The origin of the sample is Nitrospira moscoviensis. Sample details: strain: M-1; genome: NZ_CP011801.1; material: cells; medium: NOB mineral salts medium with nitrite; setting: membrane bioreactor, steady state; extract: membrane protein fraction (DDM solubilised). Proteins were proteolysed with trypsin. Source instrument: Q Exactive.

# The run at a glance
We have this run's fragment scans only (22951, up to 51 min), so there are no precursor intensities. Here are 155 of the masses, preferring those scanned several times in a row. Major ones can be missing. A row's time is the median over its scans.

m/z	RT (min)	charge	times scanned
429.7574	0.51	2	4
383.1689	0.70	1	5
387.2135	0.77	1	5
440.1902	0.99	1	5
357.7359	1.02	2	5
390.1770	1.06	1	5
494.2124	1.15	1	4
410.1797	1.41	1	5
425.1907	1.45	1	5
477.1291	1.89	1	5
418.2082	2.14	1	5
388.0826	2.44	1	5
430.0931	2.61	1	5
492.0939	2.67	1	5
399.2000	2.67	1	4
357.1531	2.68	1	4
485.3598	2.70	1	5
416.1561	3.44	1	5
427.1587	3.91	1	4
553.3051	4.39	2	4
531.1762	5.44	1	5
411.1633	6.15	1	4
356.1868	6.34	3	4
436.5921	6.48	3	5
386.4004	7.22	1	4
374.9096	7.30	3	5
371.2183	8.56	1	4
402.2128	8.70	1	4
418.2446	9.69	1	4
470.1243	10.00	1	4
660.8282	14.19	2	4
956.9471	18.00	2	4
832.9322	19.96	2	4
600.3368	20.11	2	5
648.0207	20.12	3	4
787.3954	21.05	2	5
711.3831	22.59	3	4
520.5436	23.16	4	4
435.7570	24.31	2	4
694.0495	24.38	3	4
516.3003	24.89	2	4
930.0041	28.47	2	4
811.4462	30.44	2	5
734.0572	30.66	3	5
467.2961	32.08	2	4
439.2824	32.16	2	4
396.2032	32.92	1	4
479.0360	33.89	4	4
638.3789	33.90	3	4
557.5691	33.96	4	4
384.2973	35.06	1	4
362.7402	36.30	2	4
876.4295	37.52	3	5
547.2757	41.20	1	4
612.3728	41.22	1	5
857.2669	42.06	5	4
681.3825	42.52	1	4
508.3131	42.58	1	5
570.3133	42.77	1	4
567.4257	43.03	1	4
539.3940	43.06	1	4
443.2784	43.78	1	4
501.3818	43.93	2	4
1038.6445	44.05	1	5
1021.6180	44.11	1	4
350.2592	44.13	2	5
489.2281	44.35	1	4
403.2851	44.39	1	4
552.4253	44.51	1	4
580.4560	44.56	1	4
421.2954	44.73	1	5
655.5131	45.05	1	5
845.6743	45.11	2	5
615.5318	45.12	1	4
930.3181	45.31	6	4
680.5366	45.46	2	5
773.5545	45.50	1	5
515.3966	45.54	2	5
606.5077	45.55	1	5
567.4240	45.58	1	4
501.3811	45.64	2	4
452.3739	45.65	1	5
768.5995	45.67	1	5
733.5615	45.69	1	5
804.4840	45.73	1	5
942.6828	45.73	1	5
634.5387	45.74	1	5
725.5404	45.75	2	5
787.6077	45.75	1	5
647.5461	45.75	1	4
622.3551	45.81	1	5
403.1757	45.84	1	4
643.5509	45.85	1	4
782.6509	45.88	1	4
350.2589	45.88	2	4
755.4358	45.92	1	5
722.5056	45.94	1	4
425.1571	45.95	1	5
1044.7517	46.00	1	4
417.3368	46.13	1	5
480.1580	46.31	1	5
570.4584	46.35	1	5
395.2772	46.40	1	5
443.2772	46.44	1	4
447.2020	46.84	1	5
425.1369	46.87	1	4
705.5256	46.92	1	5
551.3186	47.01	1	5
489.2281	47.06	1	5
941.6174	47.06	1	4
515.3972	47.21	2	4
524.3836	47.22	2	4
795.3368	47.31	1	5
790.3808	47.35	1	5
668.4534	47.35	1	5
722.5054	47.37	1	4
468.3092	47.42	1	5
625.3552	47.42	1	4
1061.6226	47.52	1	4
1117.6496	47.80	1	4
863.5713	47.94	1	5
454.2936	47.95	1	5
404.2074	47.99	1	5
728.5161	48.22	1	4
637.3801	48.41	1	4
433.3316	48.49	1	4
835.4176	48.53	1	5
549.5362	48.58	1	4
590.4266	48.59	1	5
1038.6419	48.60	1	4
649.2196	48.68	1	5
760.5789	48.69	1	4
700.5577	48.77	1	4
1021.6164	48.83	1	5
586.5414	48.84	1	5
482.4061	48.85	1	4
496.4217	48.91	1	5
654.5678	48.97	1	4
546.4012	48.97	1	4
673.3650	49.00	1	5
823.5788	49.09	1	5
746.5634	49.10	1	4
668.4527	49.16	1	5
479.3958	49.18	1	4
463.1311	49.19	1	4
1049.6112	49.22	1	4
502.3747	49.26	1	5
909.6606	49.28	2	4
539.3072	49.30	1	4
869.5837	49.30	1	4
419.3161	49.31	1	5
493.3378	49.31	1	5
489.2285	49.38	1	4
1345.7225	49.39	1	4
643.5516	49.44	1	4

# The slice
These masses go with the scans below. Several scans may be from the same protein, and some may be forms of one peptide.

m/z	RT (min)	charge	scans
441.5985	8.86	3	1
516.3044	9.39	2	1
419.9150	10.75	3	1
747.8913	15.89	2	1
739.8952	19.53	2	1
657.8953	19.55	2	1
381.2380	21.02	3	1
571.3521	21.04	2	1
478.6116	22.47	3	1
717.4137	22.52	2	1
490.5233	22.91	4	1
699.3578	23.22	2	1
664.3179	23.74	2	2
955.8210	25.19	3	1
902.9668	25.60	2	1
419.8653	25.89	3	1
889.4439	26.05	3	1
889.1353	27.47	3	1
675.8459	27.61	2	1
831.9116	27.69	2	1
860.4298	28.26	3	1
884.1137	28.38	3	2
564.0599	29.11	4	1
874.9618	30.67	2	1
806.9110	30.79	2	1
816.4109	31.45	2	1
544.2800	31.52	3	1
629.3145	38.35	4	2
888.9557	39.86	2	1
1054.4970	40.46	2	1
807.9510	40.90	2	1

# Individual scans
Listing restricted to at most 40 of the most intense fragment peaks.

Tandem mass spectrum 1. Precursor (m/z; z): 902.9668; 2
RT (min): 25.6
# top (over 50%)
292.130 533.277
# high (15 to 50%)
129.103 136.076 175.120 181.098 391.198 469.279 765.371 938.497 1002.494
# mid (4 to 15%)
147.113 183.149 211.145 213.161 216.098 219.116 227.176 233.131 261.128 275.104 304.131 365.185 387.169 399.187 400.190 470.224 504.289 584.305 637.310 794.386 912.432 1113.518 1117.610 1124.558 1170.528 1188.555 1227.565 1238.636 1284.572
Peak annotations: 147.113 = y_1, 365.185 = y_3, 533.277 = y_5, 1002.494 = y_10, 1188.555 = y_12, 292.130 = b_2, 391.198 = b_3, 129.103 = y_1-H2O, 469.279 = y_5-CH4SO, 584.305 = y_6-CH4SO, 938.497 = y_10-CH4SO, 1113.518 = y_11-H2O, 1124.558 = y_12-CH4SO, 275.104 = b_2-NH3, 213.161 = int. VL, 227.176 = int. LL, 387.169 = int. PAAM[Oxidation], 470.224 = int. PGVTD, 136.076 = imm. Y
Putative peptide: YQVLLGEPGVTDPAAM[Oxidation]K
Estimated probability: 99%
Close rivals: -
Source protein: DUF6754 domain-containing protein (NITMOv2_3300, A0A0K2GFG0)

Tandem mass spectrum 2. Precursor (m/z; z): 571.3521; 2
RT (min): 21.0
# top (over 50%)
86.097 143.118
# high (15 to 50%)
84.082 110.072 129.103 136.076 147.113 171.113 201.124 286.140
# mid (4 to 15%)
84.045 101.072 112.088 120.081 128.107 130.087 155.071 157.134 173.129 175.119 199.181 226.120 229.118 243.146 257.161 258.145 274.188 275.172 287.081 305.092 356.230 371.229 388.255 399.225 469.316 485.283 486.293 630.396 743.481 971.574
Peak annotations: 147.113 = y_1, 275.172 = y_2, 388.255 = y_3, 630.396 = y_5, 743.481 = y_6, 486.293 = y_8^2, 171.113 = b_2, 286.140 = b_3, 399.225 = b_4, 129.103 = y_1-H2O, 130.087 = y_1-NH3, 257.161 = y_2-H2O, 371.229 = y_3-NH3, 143.118 = a_2, 258.145 = a_3, 201.124 = int. LD-CO, 229.118 = int. LD, 243.146 = int. NK, 356.230 = int. LNK, 469.316 = int. ILNK, 84.045 = imm. Q-NH3, 84.082 = imm. K-NH3, 86.097 = imm. L/I, 101.072 = imm. Q
Putative peptide: GLDILNKIQK
Estimated probability: 99%
Close rivals: -
Source protein: TRAM domain-containing protein (NITMOv2_3471, A0A0K2GFY0)

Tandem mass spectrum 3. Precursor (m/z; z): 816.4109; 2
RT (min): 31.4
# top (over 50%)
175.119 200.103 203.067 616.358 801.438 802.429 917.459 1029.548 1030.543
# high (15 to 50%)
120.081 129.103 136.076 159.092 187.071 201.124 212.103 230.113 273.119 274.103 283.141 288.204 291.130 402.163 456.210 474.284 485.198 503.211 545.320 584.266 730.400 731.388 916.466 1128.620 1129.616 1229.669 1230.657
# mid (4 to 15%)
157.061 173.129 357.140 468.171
Peak annotations: 175.119 = y_1, 288.204 = y_2, 474.284 = y_3, 545.320 = y_4, 616.358 = y_5, 730.400 = y_6, 801.438 = y_7, 916.466 = y_8, 1029.548 = y_9, 1128.620 = y_10, 1229.669 = y_11, 203.067 = b_2, 274.103 = b_3, 402.163 = b_4, 503.211 = b_5, 485.198 = b_5-H2O, 584.266 = b_6-H2O, 173.129 = int. TV-CO, 187.071 = int. DA, 200.103 = int. AQ, 201.124 = int. TV, 212.103 = int. QT-H2O, 230.113 = int. QT, 159.092 = imm. W, 1030.543 = y_9 iso1, 1129.616 = y_10 iso1
Putative peptide: SDAQTVLDANAAWLR via the M+1 peak
Estimated probability: 70%
Close rivals: SDAQTVLDAN[Deamidated]AAWLR [20%]
Deamidation and a 13C precursor both add about 1 Da.
Source protein: Peptidoglycan-associated lipoprotein (pal, A0A0K2GHI1)

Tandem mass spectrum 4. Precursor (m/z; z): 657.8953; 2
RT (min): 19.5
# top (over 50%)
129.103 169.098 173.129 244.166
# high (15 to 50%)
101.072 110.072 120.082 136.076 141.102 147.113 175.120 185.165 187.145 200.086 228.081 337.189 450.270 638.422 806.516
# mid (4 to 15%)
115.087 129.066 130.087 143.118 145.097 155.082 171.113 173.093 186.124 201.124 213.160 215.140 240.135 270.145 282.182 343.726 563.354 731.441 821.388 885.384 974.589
Peak annotations: 147.113 = y_1, 244.166 = y_2, 638.422 = y_6, 806.516 = y_8, 173.093 = b_2, 270.145 = b_3, 129.103 = y_1-H2O, 130.087 = y_1-NH3, 155.082 = b_2-H2O, 145.097 = a_2
Putative peptide: TAPAPAPAPALIPK
Estimated probability: 99%
Close rivals: -
Source protein: TonB protein (NITMOv2_3698, A0A0K2GGK2)

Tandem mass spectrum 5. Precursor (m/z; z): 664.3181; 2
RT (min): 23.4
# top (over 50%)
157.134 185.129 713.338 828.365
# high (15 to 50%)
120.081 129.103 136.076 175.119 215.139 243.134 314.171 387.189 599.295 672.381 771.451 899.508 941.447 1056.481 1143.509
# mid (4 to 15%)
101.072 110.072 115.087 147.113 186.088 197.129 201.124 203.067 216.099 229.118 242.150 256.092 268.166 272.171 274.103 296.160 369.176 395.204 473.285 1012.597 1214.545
Peak annotations: 395.204 = y_3, 599.295 = y_5, 713.338 = y_6, 828.365 = y_7, 941.447 = y_8, 1056.481 = y_9, 1143.509 = y_10, 1214.545 = y_11, 185.129 = b_2, 387.189 = b_4, 369.176 = b_4-H2O, 157.134 = a_2, 201.124 = int. DI-CO, 203.067 = int. SD, 229.118 = int. DI, 256.092 = int. ASD-H2O, 274.103 = int. ASD, 120.081 = imm. F, 136.076 = imm. Y
Putative peptide: LASDIDNGFRGY
Estimated probability: 99%
Close rivals: -
Source protein: CHASE3 domain-containing protein (NITMOv2_4532, A0A0K2GJ01)

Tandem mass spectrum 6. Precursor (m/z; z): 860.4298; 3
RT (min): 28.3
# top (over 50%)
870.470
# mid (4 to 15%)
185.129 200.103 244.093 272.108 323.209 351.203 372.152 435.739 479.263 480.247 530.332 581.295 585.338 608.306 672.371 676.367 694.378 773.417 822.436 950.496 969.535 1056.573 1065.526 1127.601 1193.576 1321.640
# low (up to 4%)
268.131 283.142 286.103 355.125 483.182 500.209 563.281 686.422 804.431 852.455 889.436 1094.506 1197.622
Peak annotations: 585.338 = y_5, 672.371 = y_6, 773.417 = y_7, 870.470 = y_8, 435.739 = y_8^2, 969.535 = y_9, 1056.573 = y_10, 1127.601 = y_11, 283.142 = b_4, 479.263 = b_6, 608.306 = b_7, 822.436 = b_9, 950.496 = b_10, 1193.576 = b_12, 1321.640 = b_13, 852.455 = y_8-H2O, 804.431 = b_9-H2O, 185.129 = int. AI, 244.093 = int. QD, 351.203 = int. PGPV, 372.152 = int. QQD, 480.247 = int. PGPVE, 500.209 = int. QQDQ, 581.295 = int. PGPVET
Putative peptide: GAPGPVETIQQDQMASVPTSPAIER
Estimated probability: 99%
Close rivals: -
Source protein: Peptidoglycan-associated lipoprotein (pal, A0A0K2GHI1)

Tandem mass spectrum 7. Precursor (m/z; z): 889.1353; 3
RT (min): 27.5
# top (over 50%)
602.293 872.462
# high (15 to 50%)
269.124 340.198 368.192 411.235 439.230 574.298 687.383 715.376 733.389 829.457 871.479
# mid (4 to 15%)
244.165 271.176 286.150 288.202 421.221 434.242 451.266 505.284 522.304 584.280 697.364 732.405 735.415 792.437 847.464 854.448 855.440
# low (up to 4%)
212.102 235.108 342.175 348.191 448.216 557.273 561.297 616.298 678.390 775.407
Peak annotations: none
Putative peptide: unknown

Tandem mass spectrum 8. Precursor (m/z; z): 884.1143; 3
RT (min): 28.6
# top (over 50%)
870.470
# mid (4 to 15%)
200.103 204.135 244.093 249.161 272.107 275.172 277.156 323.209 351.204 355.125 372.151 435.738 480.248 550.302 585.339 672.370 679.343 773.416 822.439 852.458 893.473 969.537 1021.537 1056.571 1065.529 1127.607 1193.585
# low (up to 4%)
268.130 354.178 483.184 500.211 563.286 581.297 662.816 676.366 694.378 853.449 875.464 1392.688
Against scan 6, the neutral mass is about 71.05 Da heavier. Shared peaks include that scan's y_5, y_6, y_7, y_8, y_8^2, y_9, y_10 and y_11. Moved by the same mass: that scan's b_9 to 893.473 (b_10 here), b_10 to 1021.537 (b_11 here), b_13 to 1392.688 (b_14 here).
Peak annotations: 585.339 = y_5, 672.370 = y_6, 773.416 = y_7, 870.470 = y_8, 435.738 = y_8^2, 969.537 = y_9, 1056.571 = y_10, 1127.607 = y_11, 200.103 = b_3, 354.178 = b_5, 550.302 = b_7, 679.343 = b_8, 893.473 = b_10, 1021.537 = b_11, 1392.688 = b_14, 852.458 = y_8-H2O, 853.449 = y_8-NH3, 875.464 = b_10-H2O, 244.093 = int. QD, 351.204 = int. PGPV, 372.151 = int. QQD, 480.248 = int. PGPVE, 500.211 = int. QQDQ, 581.297 = int. PGPVET
Putative peptide: AGAPGPVETIQQDQMASVPTSPAIER
Estimated probability: 99%
Close rivals: -
Source protein: Peptidoglycan-associated lipoprotein (pal, A0A0K2GHI1)

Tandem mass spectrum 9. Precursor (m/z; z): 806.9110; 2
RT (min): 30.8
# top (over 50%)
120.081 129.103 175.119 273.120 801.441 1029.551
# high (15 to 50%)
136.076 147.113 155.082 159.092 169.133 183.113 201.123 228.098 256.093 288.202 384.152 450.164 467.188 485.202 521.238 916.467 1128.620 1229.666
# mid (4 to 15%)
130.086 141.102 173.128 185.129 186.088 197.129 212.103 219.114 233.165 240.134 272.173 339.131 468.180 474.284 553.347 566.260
Peak annotations: 175.119 = y_1, 288.202 = y_2, 474.284 = y_3, 801.441 = y_7, 916.467 = y_8, 1029.551 = y_9, 1128.620 = y_10, 1229.666 = y_11, 256.093 = b_3, 384.152 = b_4, 485.202 = b_5, 467.188 = b_5-H2O, 566.260 = b_6-H2O, 228.098 = a_3, 173.128 = int. TV-CO, 183.113 = int. TV-H2O, 186.088 = int. AN, 201.123 = int. TV, 159.092 = imm. W
Putative peptide: SD[Dehydrated]AQTVLDANAAWLR
Estimated probability: 70%
Close rivals: S[Dehydrated]DAQTVLDANAAWLR [20%]
The doubt is over which residue is modified.
Source protein: Peptidoglycan-associated lipoprotein (pal, A0A0K2GHI1)

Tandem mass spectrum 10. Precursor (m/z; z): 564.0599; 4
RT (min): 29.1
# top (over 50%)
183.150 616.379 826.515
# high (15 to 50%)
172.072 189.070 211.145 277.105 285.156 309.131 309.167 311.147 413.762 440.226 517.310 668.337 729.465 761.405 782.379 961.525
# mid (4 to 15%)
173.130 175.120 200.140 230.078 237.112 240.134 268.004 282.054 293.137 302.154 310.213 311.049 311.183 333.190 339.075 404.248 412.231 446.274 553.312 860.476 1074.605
Peak annotations: 404.248 = y_3, 761.405 = y_6, 860.476 = y_7, 961.525 = y_8, 1074.605 = y_9, 311.183 = b_3, 440.226 = b_4, 553.312 = b_5, 668.337 = b_6, 782.379 = b_7, 412.231 = a_4, 285.156 = int. NIG
Putative peptide: RGPELDNIGNLLTVDEIKEK
Estimated probability: 99%
Close rivals: -
Source protein: Putative Monoheme cytochrome c (NITMOv2_0733, A0A0K2G8I5)

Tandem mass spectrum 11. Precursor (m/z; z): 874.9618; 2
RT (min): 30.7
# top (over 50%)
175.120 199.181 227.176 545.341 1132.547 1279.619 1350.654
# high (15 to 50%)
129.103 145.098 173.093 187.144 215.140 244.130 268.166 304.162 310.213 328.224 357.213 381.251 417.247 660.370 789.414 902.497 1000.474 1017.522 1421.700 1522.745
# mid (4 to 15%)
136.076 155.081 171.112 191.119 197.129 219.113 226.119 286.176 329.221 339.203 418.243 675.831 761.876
Peak annotations: 175.120 = y_1, 304.162 = y_2, 417.247 = y_3, 545.341 = y_4, 660.370 = y_5, 789.414 = y_6, 902.497 = y_7, 1017.522 = y_8, 1132.547 = y_9, 1279.619 = y_10, 1350.654 = y_11, 675.831 = y_11^2, 1421.700 = y_12, 1522.745 = y_13, 761.876 = y_13^2, 227.176 = b_2, 328.224 = b_3, 310.213 = b_3-H2O, 381.251 = b_4-H2O, 199.181 = a_2, 145.098 = int. TA-CO, 155.081 = int. TA-H2O, 173.093 = int. TA, 187.144 = int. LT-CO, 191.119 = int. AF-CO, 197.129 = int. LT-H2O, 215.140 = int. LT, 219.113 = int. AF, 244.130 = int. DK, 268.166 = int. LTA-H2O, 286.176 = int. LTA, 357.213 = int. DKI
Putative peptide: ILTAAFDDLEDKIER
Estimated probability: 99%
Close rivals: -
Source protein: CHASE3 domain-containing protein (NITMOv2_4532, A0A0K2GJ01)

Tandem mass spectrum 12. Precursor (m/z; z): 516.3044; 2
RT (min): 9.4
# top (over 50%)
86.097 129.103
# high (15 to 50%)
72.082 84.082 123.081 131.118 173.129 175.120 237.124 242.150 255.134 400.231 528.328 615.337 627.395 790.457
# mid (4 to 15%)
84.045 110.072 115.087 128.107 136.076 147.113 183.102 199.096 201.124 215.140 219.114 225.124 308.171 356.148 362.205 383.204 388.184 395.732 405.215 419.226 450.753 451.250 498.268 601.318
Peak annotations: 175.120 = y_1, 400.231 = y_4, 528.328 = y_5, 627.395 = y_6, 790.457 = y_7, 395.732 = y_7^2, 242.150 = b_2, 405.215 = b_3, 383.204 = y_4-NH3, 451.250 = y_8-NH3^2, 225.124 = b_2-NH3, 388.184 = b_3-NH3, 72.082 = imm. V, 84.045 = imm. Q-NH3, 84.082 = imm. K-NH3, 86.097 = imm. L/I, 136.076 = imm. Y
Putative peptide: IQYVKPAGR
Estimated probability: 99%
Close rivals: -
Source protein: Uncharacterized protein (NITMOv2_1890, A0A0K2GBI1)

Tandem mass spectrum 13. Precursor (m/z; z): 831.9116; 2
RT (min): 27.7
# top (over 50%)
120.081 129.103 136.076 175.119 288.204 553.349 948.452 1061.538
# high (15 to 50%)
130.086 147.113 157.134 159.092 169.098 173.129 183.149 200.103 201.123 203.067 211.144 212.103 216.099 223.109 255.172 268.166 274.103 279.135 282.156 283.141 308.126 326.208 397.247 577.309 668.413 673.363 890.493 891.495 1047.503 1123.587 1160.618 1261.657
Peak annotations: 175.119 = y_1, 288.204 = y_2, 577.309 = y_4, 948.452 = y_8, 1061.538 = y_9, 1160.618 = y_10, 1261.657 = y_11, 203.067 = b_2, 274.103 = b_3, 159.092 = imm. W
Putative peptide: SDAQTVLDANAAW[Dioxidation]LR
Estimated probability: 85%
Close rivals: -
Source protein: Peptidoglycan-associated lipoprotein (pal, A0A0K2GHI1)

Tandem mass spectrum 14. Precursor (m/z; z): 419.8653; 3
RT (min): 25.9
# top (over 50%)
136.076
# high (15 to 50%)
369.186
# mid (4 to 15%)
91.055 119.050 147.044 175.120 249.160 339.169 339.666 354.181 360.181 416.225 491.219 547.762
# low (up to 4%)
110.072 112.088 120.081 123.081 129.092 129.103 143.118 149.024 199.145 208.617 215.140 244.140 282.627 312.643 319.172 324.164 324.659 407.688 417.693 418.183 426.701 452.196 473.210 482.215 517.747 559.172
Peak annotations: 175.120 = y_1, 319.172 = y_3, 416.225 = y_4, 208.617 = y_4^2, 426.701 = y_8^2, 491.219 = y_9^2, 547.762 = y_10^2, 559.172 = b_4, 244.140 = y_2-H2O, 417.693 = y_8-H2O^2, 418.183 = y_8-NH3^2, 482.215 = y_9-H2O^2, 249.160 = a_2, 112.088 = imm. R-NH3, 136.076 = imm. Y
Putative peptide: YLEDLGIPGSR plus a calcium ion in place of two protons (+37.947 Da), site not determined
Estimated probability: 90%
Close rivals: -
Source protein: Peptidoglycan-associated lipoprotein (pal, A0A0K2GHI1)

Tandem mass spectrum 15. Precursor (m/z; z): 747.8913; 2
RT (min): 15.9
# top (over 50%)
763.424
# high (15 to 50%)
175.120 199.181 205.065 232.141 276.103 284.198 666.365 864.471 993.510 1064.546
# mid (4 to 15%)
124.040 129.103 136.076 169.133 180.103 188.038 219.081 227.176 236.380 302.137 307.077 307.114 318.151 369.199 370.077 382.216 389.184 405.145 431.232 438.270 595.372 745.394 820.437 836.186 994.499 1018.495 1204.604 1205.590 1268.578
Peak annotations: 175.120 = y_1, 232.141 = y_2, 369.199 = y_3, 666.365 = y_6, 763.424 = y_7, 382.216 = y_7^2, 864.471 = y_8, 993.510 = y_9, 1064.546 = y_10, 227.176 = b_2, 284.198 = b_3, 431.232 = b_4, 1204.604 = y_12-CH4SO, 438.270 = b_5-CH4SO, 199.181 = a_2, 205.065 = int. GM[Oxidation], 219.081 = int. M[Oxidation]A, 276.103 = int. GM[Oxidation]A, 302.137 = int. AET, 318.151 = int. IGM[Oxidation], 389.184 = int. IGM[Oxidation]A, 405.145 = int. GM[Oxidation]AE
Putative peptide: LIGM[Oxidation]AETPPSLHGR
Estimated probability: 99%
Close rivals: -
Source protein: CHASE3 domain-containing protein (NITMOv2_4532, A0A0K2GJ01)

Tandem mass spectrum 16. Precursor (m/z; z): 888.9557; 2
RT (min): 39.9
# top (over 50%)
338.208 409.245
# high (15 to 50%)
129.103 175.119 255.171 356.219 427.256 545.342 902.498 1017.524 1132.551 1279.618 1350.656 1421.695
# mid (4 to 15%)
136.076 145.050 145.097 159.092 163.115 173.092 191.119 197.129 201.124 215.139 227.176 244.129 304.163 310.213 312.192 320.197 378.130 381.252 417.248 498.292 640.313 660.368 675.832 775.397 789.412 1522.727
Against scan 11, the neutral mass is about 27.99 Da heavier. The peaks in common include scan 11's y_6, y_7, y_8, y_9, y_10, y_11, y_11^2 and y_12. Moved by the same mass: scan 11's b_2 to 255.171, b_3 to 356.219.
Peak annotations: 175.119 = y_1, 304.163 = y_2, 417.248 = y_3, 545.342 = y_4, 660.368 = y_5, 789.412 = y_6, 902.498 = y_7, 1017.524 = y_8, 1132.551 = y_9, 1279.618 = y_10, 640.313 = y_10^2, 1350.656 = y_11, 675.832 = y_11^2, 1421.695 = y_12, 255.171 = b_2, 356.219 = b_3, 427.256 = b_4, 498.292 = b_5, 338.208 = b_3-H2O, 409.245 = b_4-H2O, 227.176 = a_2, 145.097 = int. TA-CO, 173.092 = int. TA, 197.129 = int. LT-H2O, 215.139 = int. LT, 244.129 = int. DK, 378.130 = int. FDD
Putative peptide: [Formyl]-ILTAAFDDLEDKIER
Estimated probability: 85%
Close rivals: -
Source protein: CHASE3 domain-containing protein (NITMOv2_4532, A0A0K2GJ01)

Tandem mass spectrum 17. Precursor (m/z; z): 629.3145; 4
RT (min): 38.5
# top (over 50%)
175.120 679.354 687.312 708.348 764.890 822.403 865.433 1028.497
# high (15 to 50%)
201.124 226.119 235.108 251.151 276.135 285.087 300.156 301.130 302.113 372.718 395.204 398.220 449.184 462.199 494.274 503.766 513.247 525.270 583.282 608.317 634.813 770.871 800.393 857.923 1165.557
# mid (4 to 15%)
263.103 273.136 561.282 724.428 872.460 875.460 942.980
Peak annotations: 175.120 = y_1, 372.718 = y_5^2, 503.766 = y_7^2, 561.282 = y_8^2, 634.813 = y_9^2, 708.348 = y_10^2, 764.890 = y_11^2, 822.403 = y_12^2, 857.923 = y_13^2, 942.980 = y_15^2, 276.135 = b_2, 462.199 = b_4, 687.312 = b_7, 800.393 = b_8, 226.119 = int. PAG, 235.108 = int. FD-CO, 251.151 = int. HI, 263.103 = int. FD, 273.136 = int. YH-CO, 300.156 = int. LAD, 301.130 = int. YH, 525.270 = int. PAGLAD
Putative peptide: FQGEPAGLADIFFDFDRYHIR
Estimated probability: 99%
Close rivals: -
Source protein: Peptidoglycan-associated lipoprotein (pal, A0A0K2GHI1)

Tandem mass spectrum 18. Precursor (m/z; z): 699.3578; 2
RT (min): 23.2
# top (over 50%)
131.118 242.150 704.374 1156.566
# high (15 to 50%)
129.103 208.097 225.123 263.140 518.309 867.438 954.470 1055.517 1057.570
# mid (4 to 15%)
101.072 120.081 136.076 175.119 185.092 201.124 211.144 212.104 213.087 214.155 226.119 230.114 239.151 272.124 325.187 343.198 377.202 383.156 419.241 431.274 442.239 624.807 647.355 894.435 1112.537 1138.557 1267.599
Peak annotations: 263.140 = y_2, 419.241 = y_3, 518.309 = y_4, 647.355 = y_5, 704.374 = y_6, 867.438 = y_7, 954.470 = y_8, 1055.517 = y_9, 1156.566 = y_10, 242.150 = b_2, 343.198 = b_3, 1138.557 = y_10-H2O, 1267.599 = y_11-NH3, 225.123 = b_2-NH3, 325.187 = b_3-H2O, 214.155 = a_2, 212.104 = int. QT-H2O, 230.114 = int. QT, 442.239 = int. GEVR, 101.072 = imm. Q, 120.081 = imm. F, 136.076 = imm. Y
Putative peptide: IQTTSYGEVRPF
Estimated probability: 99%
Close rivals: -
Source protein: Peptidoglycan-associated lipoprotein (pal, A0A0K2GHI1)

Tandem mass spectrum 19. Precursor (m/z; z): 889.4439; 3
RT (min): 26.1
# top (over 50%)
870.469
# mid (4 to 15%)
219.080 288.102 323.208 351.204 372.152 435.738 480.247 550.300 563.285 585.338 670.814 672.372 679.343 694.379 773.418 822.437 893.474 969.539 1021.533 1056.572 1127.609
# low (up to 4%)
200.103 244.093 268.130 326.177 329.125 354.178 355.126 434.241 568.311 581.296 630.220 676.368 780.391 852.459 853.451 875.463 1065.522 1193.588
Relative to scan 8, the neutral mass is about 15.99 Da heavier. Shared peaks include that scan's y_5, y_6, y_7, y_8, y_8^2, y_9, y_10 and y_11.
Peak annotations: 585.338 = y_5, 672.372 = y_6, 773.418 = y_7, 870.469 = y_8, 435.738 = y_8^2, 969.539 = y_9, 1056.572 = y_10, 1127.609 = y_11, 200.103 = b_3, 354.178 = b_5, 550.300 = b_7, 679.343 = b_8, 780.391 = b_9, 893.474 = b_10, 1021.533 = b_11, 568.311 = y_5-NH3, 852.459 = y_8-H2O, 853.451 = y_8-NH3, 875.463 = b_10-H2O, 219.080 = int. M[Oxidation]A, 244.093 = int. QD, 351.204 = int. PGPV, 372.152 = int. QQD, 480.247 = int. PGPVE, 581.296 = int. PGPVET
Putative peptide: AGAPGPVETIQQDQM[Oxidation]ASVPTSPAIER
Estimated probability: 99%
Close rivals: -
Source protein: Peptidoglycan-associated lipoprotein (pal, A0A0K2GHI1)

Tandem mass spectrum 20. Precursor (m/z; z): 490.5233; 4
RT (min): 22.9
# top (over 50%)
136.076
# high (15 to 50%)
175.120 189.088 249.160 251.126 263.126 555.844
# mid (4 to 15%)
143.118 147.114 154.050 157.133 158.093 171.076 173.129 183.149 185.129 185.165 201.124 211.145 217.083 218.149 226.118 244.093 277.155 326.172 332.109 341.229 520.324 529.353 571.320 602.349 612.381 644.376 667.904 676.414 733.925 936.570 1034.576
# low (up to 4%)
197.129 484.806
Peak annotations: 175.120 = y_1, 571.320 = y_5, 484.806 = y_8^2, 520.324 = y_9^2, 555.844 = y_10^2, 612.381 = y_11^2, 676.414 = y_12^2, 733.925 = y_13^2, 277.155 = b_2, 158.093 = y_1-NH3, 667.904 = y_12-NH3^2, 249.160 = a_2, 157.133 = int. LA-CO, 173.129 = int. LS-CO, 185.129 = int. LA, 189.088 = int. SE-CO, 201.124 = int. LS, 217.083 = int. SE, 244.093 = int. DQ, 332.109 = int. SED, 341.229 = int. ALR, 136.076 = imm. Y
Putative peptide: YLSEDQLAALRKPALDR
Estimated probability: 99%
Close rivals: -
Source protein: Putative Universal stress protein (NITMOv2_3861, A0A0K2GH07)

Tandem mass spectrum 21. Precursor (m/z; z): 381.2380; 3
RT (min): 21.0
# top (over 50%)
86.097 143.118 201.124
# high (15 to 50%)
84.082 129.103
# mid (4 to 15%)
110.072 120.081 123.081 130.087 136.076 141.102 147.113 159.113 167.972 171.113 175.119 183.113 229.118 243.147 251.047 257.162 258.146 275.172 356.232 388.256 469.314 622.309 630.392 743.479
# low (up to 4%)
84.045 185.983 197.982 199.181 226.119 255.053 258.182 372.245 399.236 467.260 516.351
The same neutral mass as scan 2, in a different charge state and at about the same time. Shared peaks include that scan's b_2, y_1, y_2, y_3, y_5 and y_6.
Peak annotations: 147.113 = y_1, 275.172 = y_2, 388.256 = y_3, 516.351 = y_4, 630.392 = y_5, 743.479 = y_6, 372.245 = y_6^2, 171.113 = b_2, 129.103 = y_1-H2O, 130.087 = y_1-NH3, 257.162 = y_2-H2O, 143.118 = a_2, 258.146 = a_3, 201.124 = int. LD-CO, 229.118 = int. LD, 243.147 = int. NK, 356.232 = int. LNK, 469.314 = int. ILNK, 84.045 = imm. Q-NH3, 84.082 = imm. K-NH3, 86.097 = imm. L/I
Putative peptide: GLDILNKIQK
Estimated probability: 99%
Close rivals: -
Source protein: TRAM domain-containing protein (NITMOv2_3471, A0A0K2GFY0)

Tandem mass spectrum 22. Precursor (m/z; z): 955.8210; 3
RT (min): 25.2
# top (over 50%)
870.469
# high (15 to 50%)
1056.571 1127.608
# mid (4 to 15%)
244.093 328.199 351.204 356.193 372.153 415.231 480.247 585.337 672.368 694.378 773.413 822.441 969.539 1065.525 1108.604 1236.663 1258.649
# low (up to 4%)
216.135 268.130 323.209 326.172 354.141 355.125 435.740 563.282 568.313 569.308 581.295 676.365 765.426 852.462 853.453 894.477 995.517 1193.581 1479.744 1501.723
Compared with scan 8, this peptide measures about 215.12 Da heavier. Recurring here: scan 8's y_5, y_6, y_7, y_8, y_8^2, y_9, y_10 and y_11. Moved by the same mass: scan 8's b_3 to 415.231 (b_5 here), b_5 to 569.308 (b_7 here), b_7 to 765.426 (b_9 here), b_8 to 894.477 (b_10 here), b_10 to 1108.604 (b_12 here).
Peak annotations: 585.337 = y_5, 672.368 = y_6, 773.413 = y_7, 870.469 = y_8, 435.740 = y_8^2, 969.539 = y_9, 1056.571 = y_10, 1127.608 = y_11, 1258.649 = y_12, 1501.723 = y_14, 216.135 = b_2, 415.231 = b_5, 569.308 = b_7, 765.426 = b_9, 894.477 = b_10, 995.517 = b_11, 1108.604 = b_12, 1236.663 = b_13, 1479.744 = b_15, 568.313 = y_5-NH3, 852.462 = y_8-H2O, 853.453 = y_8-NH3, 244.093 = int. QD, 326.172 = int. PVE, 328.199 = int. KAGA, 351.204 = int. PGPV, 372.153 = int. QQD, 480.247 = int. PGPVE, 581.295 = int. PGPVET
Putative peptide: SKAGAPGPVETIQQDQMASVPTSPAIER
Estimated probability: 99%
Close rivals: -
Source protein: Peptidoglycan-associated lipoprotein (pal, A0A0K2GHI1)

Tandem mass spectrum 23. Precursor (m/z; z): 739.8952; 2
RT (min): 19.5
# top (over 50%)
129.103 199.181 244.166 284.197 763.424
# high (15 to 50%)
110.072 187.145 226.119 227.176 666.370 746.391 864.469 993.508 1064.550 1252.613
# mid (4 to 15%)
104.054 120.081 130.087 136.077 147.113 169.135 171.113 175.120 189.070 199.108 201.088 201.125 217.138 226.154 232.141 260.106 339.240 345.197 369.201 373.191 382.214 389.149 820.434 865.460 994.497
Against scan 15, the neutral mass is about 15.99 Da lighter. The peaks in common include that scan's y_2, y_3, y_6, y_7, y_7^2, y_8, y_9 and y_10.
Peak annotations: 175.120 = y_1, 232.141 = y_2, 369.201 = y_3, 666.370 = y_6, 763.424 = y_7, 382.214 = y_7^2, 864.469 = y_8, 993.508 = y_9, 1064.550 = y_10, 1252.613 = y_12, 227.176 = b_2, 284.197 = b_3, 746.391 = y_7-NH3, 199.181 = a_2, 171.113 = int. IG, 189.070 = int. GM, 199.108 = int. TP, 201.088 = int. AE, 201.125 = int. SL, 260.106 = int. GMA, 373.191 = int. IGMA, 389.149 = int. GMAE, 104.054 = imm. M, 110.072 = imm. H
Putative peptide: LIGMAETPPSLHGR
Estimated probability: 99%
Close rivals: -
Source protein: CHASE3 domain-containing protein (NITMOv2_4532, A0A0K2GJ01)

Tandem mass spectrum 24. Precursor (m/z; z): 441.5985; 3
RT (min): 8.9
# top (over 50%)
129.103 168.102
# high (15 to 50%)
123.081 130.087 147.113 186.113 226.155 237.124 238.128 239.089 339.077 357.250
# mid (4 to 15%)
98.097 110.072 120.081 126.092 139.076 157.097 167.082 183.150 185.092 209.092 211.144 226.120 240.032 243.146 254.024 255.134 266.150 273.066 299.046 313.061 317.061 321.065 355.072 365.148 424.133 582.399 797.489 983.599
Peak annotations: 147.113 = y_1, 357.250 = y_3, 582.399 = y_5, 797.489 = y_7, 983.599 = y_9, 243.146 = b_2, 129.103 = y_1-H2O, 130.087 = y_1-NH3, 226.120 = b_2-NH3
Putative peptide: KNPSVNTPKPIK
Estimated probability: 99%
Close rivals: -
Source protein: Putative Monoheme cytochrome c (NITMOv2_0733, A0A0K2G8I5)

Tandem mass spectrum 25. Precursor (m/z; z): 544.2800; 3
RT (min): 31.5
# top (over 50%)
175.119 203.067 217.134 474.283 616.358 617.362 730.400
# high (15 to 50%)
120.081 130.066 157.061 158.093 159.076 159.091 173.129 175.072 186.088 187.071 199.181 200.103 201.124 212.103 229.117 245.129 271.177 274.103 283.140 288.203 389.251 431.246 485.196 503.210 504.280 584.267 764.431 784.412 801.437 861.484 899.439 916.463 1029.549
Relative to scan 13, the neutral mass is about 31.99 Da lighter. The peaks in common include that scan's b_2, b_3, y_1 and y_2. Moved by the same mass: scan 13's y_8 to 916.463, y_9 to 1029.549.
Peak annotations: 175.119 = y_1, 288.203 = y_2, 474.283 = y_3, 616.358 = y_5, 730.400 = y_6, 801.437 = y_7, 916.463 = y_8, 1029.549 = y_9, 203.067 = b_2, 274.103 = b_3, 503.210 = b_5, 158.093 = y_1-NH3, 271.177 = y_2-NH3, 784.412 = y_7-NH3, 899.439 = y_8-NH3, 485.196 = b_5-H2O, 584.267 = b_6-H2O, 175.072 = a_2, 159.076 = int. DA-CO, 173.129 = int. TV-CO, 186.088 = int. AN, 187.071 = int. DA, 200.103 = int. AQ, 201.124 = int. TV, 229.117 = int. LD, 159.091 = imm. W
Putative peptide: SDAQTVLDANAAWLR
Estimated probability: 99%
Close rivals: -
Source protein: Peptidoglycan-associated lipoprotein (pal, A0A0K2GHI1)

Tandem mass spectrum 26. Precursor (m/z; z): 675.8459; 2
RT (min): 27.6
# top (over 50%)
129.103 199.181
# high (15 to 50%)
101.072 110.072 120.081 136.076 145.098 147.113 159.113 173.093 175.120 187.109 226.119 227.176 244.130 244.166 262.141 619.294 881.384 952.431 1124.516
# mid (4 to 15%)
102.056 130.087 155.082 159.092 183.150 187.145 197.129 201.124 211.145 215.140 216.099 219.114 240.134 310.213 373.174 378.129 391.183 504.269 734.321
Relative to scan 11, this peptide measures about 398.23 Da lighter. Shared peaks include scan 11's b_2. Shifted by that mass: scan 11's y_4 to 147.113 (y_1 here), y_5 to 262.141 (y_2 here), y_6 to 391.183 (y_3 here), y_7 to 504.269 (y_4 here), y_8 to 619.294 (y_5 here).
Peak annotations: 147.113 = y_1, 262.141 = y_2, 391.183 = y_3, 504.269 = y_4, 619.294 = y_5, 734.321 = y_6, 881.384 = y_7, 952.431 = y_8, 1124.516 = y_10, 227.176 = b_2, 129.103 = y_1-H2O, 130.087 = y_1-NH3, 244.130 = y_2-H2O, 373.174 = y_3-H2O, 310.213 = b_3-H2O, 199.181 = a_2, 145.098 = int. TA-CO, 155.082 = int. TA-H2O, 173.093 = int. TA, 187.145 = int. LT-CO, 197.129 = int. LT-H2O, 215.140 = int. LT, 219.114 = int. AF, 378.129 = int. FDD, 102.056 = imm. E, 120.081 = imm. F
Putative peptide: ILTAAFDDLEDK
Estimated probability: 99%
Close rivals: -
Source protein: CHASE3 domain-containing protein (NITMOv2_4532, A0A0K2GJ01)

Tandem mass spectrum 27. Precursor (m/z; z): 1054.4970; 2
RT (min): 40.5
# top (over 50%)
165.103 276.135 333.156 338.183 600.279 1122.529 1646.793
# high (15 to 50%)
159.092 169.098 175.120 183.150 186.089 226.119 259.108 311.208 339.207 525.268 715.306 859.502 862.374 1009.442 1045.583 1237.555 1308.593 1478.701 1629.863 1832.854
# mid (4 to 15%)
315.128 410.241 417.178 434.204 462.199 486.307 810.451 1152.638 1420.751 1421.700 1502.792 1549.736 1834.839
Peak annotations: 338.183 = y_2, 600.279 = y_4, 715.306 = y_5, 862.374 = y_6, 1009.442 = y_7, 1122.529 = y_8, 1237.555 = y_9, 1308.593 = y_10, 1478.701 = y_12, 1549.736 = y_13, 1646.793 = y_14, 1832.854 = y_16, 276.135 = b_2, 333.156 = b_3, 462.199 = b_4, 259.108 = b_2-NH3, 434.204 = a_4, 169.098 = int. PA, 186.089 = int. QG, 226.119 = int. PAG, 315.128 = int. QGE, 410.241 = int. PAGLA, 525.268 = int. PAGLAD
Putative peptide: FQGEPAGLADIFFDFDRY
Estimated probability: 99%
Close rivals: -
Source protein: Peptidoglycan-associated lipoprotein (pal, A0A0K2GHI1)

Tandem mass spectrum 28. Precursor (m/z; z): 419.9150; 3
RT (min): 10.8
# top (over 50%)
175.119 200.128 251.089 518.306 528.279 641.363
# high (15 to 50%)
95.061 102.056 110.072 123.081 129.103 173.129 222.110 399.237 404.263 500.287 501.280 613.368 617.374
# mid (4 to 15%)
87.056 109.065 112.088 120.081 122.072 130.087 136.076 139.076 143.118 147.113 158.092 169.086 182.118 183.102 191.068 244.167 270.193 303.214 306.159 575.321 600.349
Peak annotations: 175.119 = y_1, 303.214 = y_2, 404.263 = y_3, 518.306 = y_4, 617.374 = y_5, 270.193 = b_2, 399.237 = b_3, 528.279 = b_4, 641.363 = b_5, 158.092 = y_1-NH3, 501.280 = y_4-NH3, 600.349 = y_5-NH3, 500.287 = a_4, 613.368 = a_5, 87.056 = imm. N, 102.056 = imm. E, 112.088 = imm. R-NH3
Putative peptide: RLEELVNTKR
Estimated probability: 99%
Close rivals: -
Source protein: CHASE3 domain-containing protein (NITMOv2_4532, A0A0K2GJ01)

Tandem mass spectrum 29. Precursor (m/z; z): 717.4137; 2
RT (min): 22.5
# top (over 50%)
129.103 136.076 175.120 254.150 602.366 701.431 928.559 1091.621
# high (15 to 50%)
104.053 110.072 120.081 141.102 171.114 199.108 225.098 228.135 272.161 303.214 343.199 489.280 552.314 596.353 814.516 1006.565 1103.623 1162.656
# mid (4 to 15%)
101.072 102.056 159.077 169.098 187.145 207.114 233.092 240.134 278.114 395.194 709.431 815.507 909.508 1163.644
Peak annotations: 175.120 = y_1, 303.214 = y_2, 489.280 = y_4, 602.366 = y_5, 701.431 = y_6, 814.516 = y_7, 928.559 = y_8, 1091.621 = y_9, 1162.656 = y_10, 159.077 = b_2, 272.161 = b_3, 343.199 = b_4, 254.150 = b_3-H2O, 171.114 = int. LG, 228.135 = int. NL, 278.114 = int. YN, 102.056 = imm. E, 136.076 = imm. Y
Putative peptide: GTLAYNLVLGEKR
Estimated probability: 99%
Close rivals: -
Source protein: Peptidoglycan-associated lipoprotein (pal, A0A0K2GHI1)

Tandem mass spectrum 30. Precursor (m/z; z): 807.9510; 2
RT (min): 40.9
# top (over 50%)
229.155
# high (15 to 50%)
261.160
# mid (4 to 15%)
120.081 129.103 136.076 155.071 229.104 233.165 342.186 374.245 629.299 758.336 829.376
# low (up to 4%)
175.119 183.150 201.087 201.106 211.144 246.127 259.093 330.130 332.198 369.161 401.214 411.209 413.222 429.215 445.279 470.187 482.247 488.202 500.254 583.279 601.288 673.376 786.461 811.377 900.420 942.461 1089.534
Peak annotations: 229.155 = y_2, 261.160 = b_2, 374.245 = b_3, 445.279 = b_4, 673.376 = b_6, 786.461 = b_7, 211.144 = y_2-H2O, 233.165 = a_2, 201.087 = int. AE, 259.093 = int. EE, 330.130 = int. AEE, 332.198 = int. FLA, 342.186 = int. PML, 413.222 = int. LAPM, 429.215 = int. PMLS, 500.254 = int. PMLSA, 629.299 = int. PMLSAE, 120.081 = imm. F
Putative peptide: IFLAPMLSAEEALPL
Estimated probability: 80%
Close rivals: -
Source protein: CHASE3 domain-containing protein (NITMOv2_4532, A0A0K2GJ01), if the peptide is right

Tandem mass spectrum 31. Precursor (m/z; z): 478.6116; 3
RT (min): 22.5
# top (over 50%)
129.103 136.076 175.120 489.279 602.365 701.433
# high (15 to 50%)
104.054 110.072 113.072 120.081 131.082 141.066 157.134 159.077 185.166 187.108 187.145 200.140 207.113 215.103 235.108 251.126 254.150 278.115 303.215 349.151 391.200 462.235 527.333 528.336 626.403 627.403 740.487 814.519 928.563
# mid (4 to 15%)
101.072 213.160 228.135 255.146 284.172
The same neutral mass as scan 29, in a different charge state and at about the same time. The peaks in common include that scan's b_2, y_1, y_2, y_4, y_5, y_6, y_7 and y_8.
Peak annotations: 175.120 = y_1, 303.215 = y_2, 489.279 = y_4, 602.365 = y_5, 701.433 = y_6, 814.519 = y_7, 928.563 = y_8, 159.077 = b_2, 141.066 = b_2-H2O, 254.150 = b_3-H2O, 131.082 = a_2, 185.166 = int. LV-CO, 200.140 = int. NL-CO, 207.113 = int. AY-CO, 213.160 = int. LV, 228.135 = int. NL, 235.108 = int. AY, 278.115 = int. YN, 349.151 = int. AYN, 391.200 = int. YNL, 462.235 = int. LAYN, 136.076 = imm. Y
Putative peptide: GTLAYNLVLGEKR
Estimated probability: 99%
Close rivals: -
Source protein: Peptidoglycan-associated lipoprotein (pal, A0A0K2GHI1)

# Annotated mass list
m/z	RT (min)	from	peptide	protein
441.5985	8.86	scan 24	KNPSVNTPKPIK	Putative Monoheme cytochrome c (A0A0K2G8I5)
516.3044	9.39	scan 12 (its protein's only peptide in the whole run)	IQYVKPAGR	Uncharacterized protein (A0A0K2GBI1) (rests on one peptide)
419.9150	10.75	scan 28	RLEELVNTKR	CHASE3 domain-containing protein (A0A0K2GJ01)
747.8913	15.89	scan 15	LIGM[Oxidation]AETPPSLHGR	CHASE3 domain-containing protein (A0A0K2GJ01)
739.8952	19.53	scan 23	LIGMAETPPSLHGR	CHASE3 domain-containing protein (A0A0K2GJ01)
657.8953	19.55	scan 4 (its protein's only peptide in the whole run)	TAPAPAPAPALIPK	TonB protein (A0A0K2GGK2) (rests on one peptide)
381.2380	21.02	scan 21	GLDILNKIQK	TRAM domain-containing protein (A0A0K2GFY0)
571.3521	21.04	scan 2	GLDILNKIQK	TRAM domain-containing protein (A0A0K2GFY0)
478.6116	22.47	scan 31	GTLAYNLVLGEKR	pal
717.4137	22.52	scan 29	GTLAYNLVLGEKR	pal
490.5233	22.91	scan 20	YLSEDQLAALRKPALDR	Putative Universal stress protein (A0A0K2GH07)
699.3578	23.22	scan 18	IQTTSYGEVRPF	pal
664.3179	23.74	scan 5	LASDIDNGFRGY	CHASE3 domain-containing protein (A0A0K2GJ01)
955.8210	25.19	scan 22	SKAGAPGPVETIQQDQMASVPTSPAIER	pal
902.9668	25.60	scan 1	YQVLLGEPGVTDPAAM[Oxidation]K	DUF6754 domain-containing protein (A0A0K2GFG0)
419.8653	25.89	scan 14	YLEDLGIPGSR, carrying a calcium ion in place of two protons (+37.947 Da) at an undetermined site	pal
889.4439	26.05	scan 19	AGAPGPVETIQQDQM[Oxidation]ASVPTSPAIER	pal
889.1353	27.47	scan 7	unassigned	-
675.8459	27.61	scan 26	ILTAAFDDLEDK	CHASE3 domain-containing protein (A0A0K2GJ01)
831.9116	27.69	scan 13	SDAQTVLDANAAW[Dioxidation]LR	pal
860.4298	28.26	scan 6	GAPGPVETIQQDQMASVPTSPAIER	pal
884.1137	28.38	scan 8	AGAPGPVETIQQDQMASVPTSPAIER	pal
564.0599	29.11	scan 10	RGPELDNIGNLLTVDEIKEK	Putative Monoheme cytochrome c (A0A0K2G8I5)
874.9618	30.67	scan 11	ILTAAFDDLEDKIER	CHASE3 domain-containing protein (A0A0K2GJ01)
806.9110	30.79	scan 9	SD[Dehydrated]AQTVLDANAAWLR (site uncertain)	pal
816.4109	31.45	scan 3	SDAQTVLDANAAWLR via the M+1 peak (uncertain)	pal
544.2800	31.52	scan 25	SDAQTVLDANAAWLR	pal
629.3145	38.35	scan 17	FQGEPAGLADIFFDFDRYHIR	pal
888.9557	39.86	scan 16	[Formyl]-ILTAAFDDLEDKIER	CHASE3 domain-containing protein (A0A0K2GJ01)
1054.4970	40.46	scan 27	FQGEPAGLADIFFDFDRY	pal
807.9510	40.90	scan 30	IFLAPMLSAEEALPL (uncertain)	CHASE3 domain-containing protein (A0A0K2GJ01), if the peptide is right

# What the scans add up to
- Scans 3, 6, 8, 9, 13, 14, 17, 18, 19, 22, 25, 27, 29 and 31: 9 peptides of Peptidoglycan-associated lipoprotein (pal, A0A0K2GHI1). These scans cover residues 43-70, 120-155, 172-184 and 191-213 of its 233 residues.
- Scans 5, 11, 15, 16, 23, 26 and 28: 5 peptides of CHASE3 domain-containing protein (NITMOv2_4532, A0A0K2GJ01). These scans cover residues 59-70, 96-109, 116-125 and 154-168 of its 213 residues. Scan 30 may belong here too.
- Scans 10 and 24: 2 peptides of Putative Monoheme cytochrome c (NITMOv2_0733, A0A0K2G8I5). These scans cover residues 191-210 and 255-266 of its 268 residues.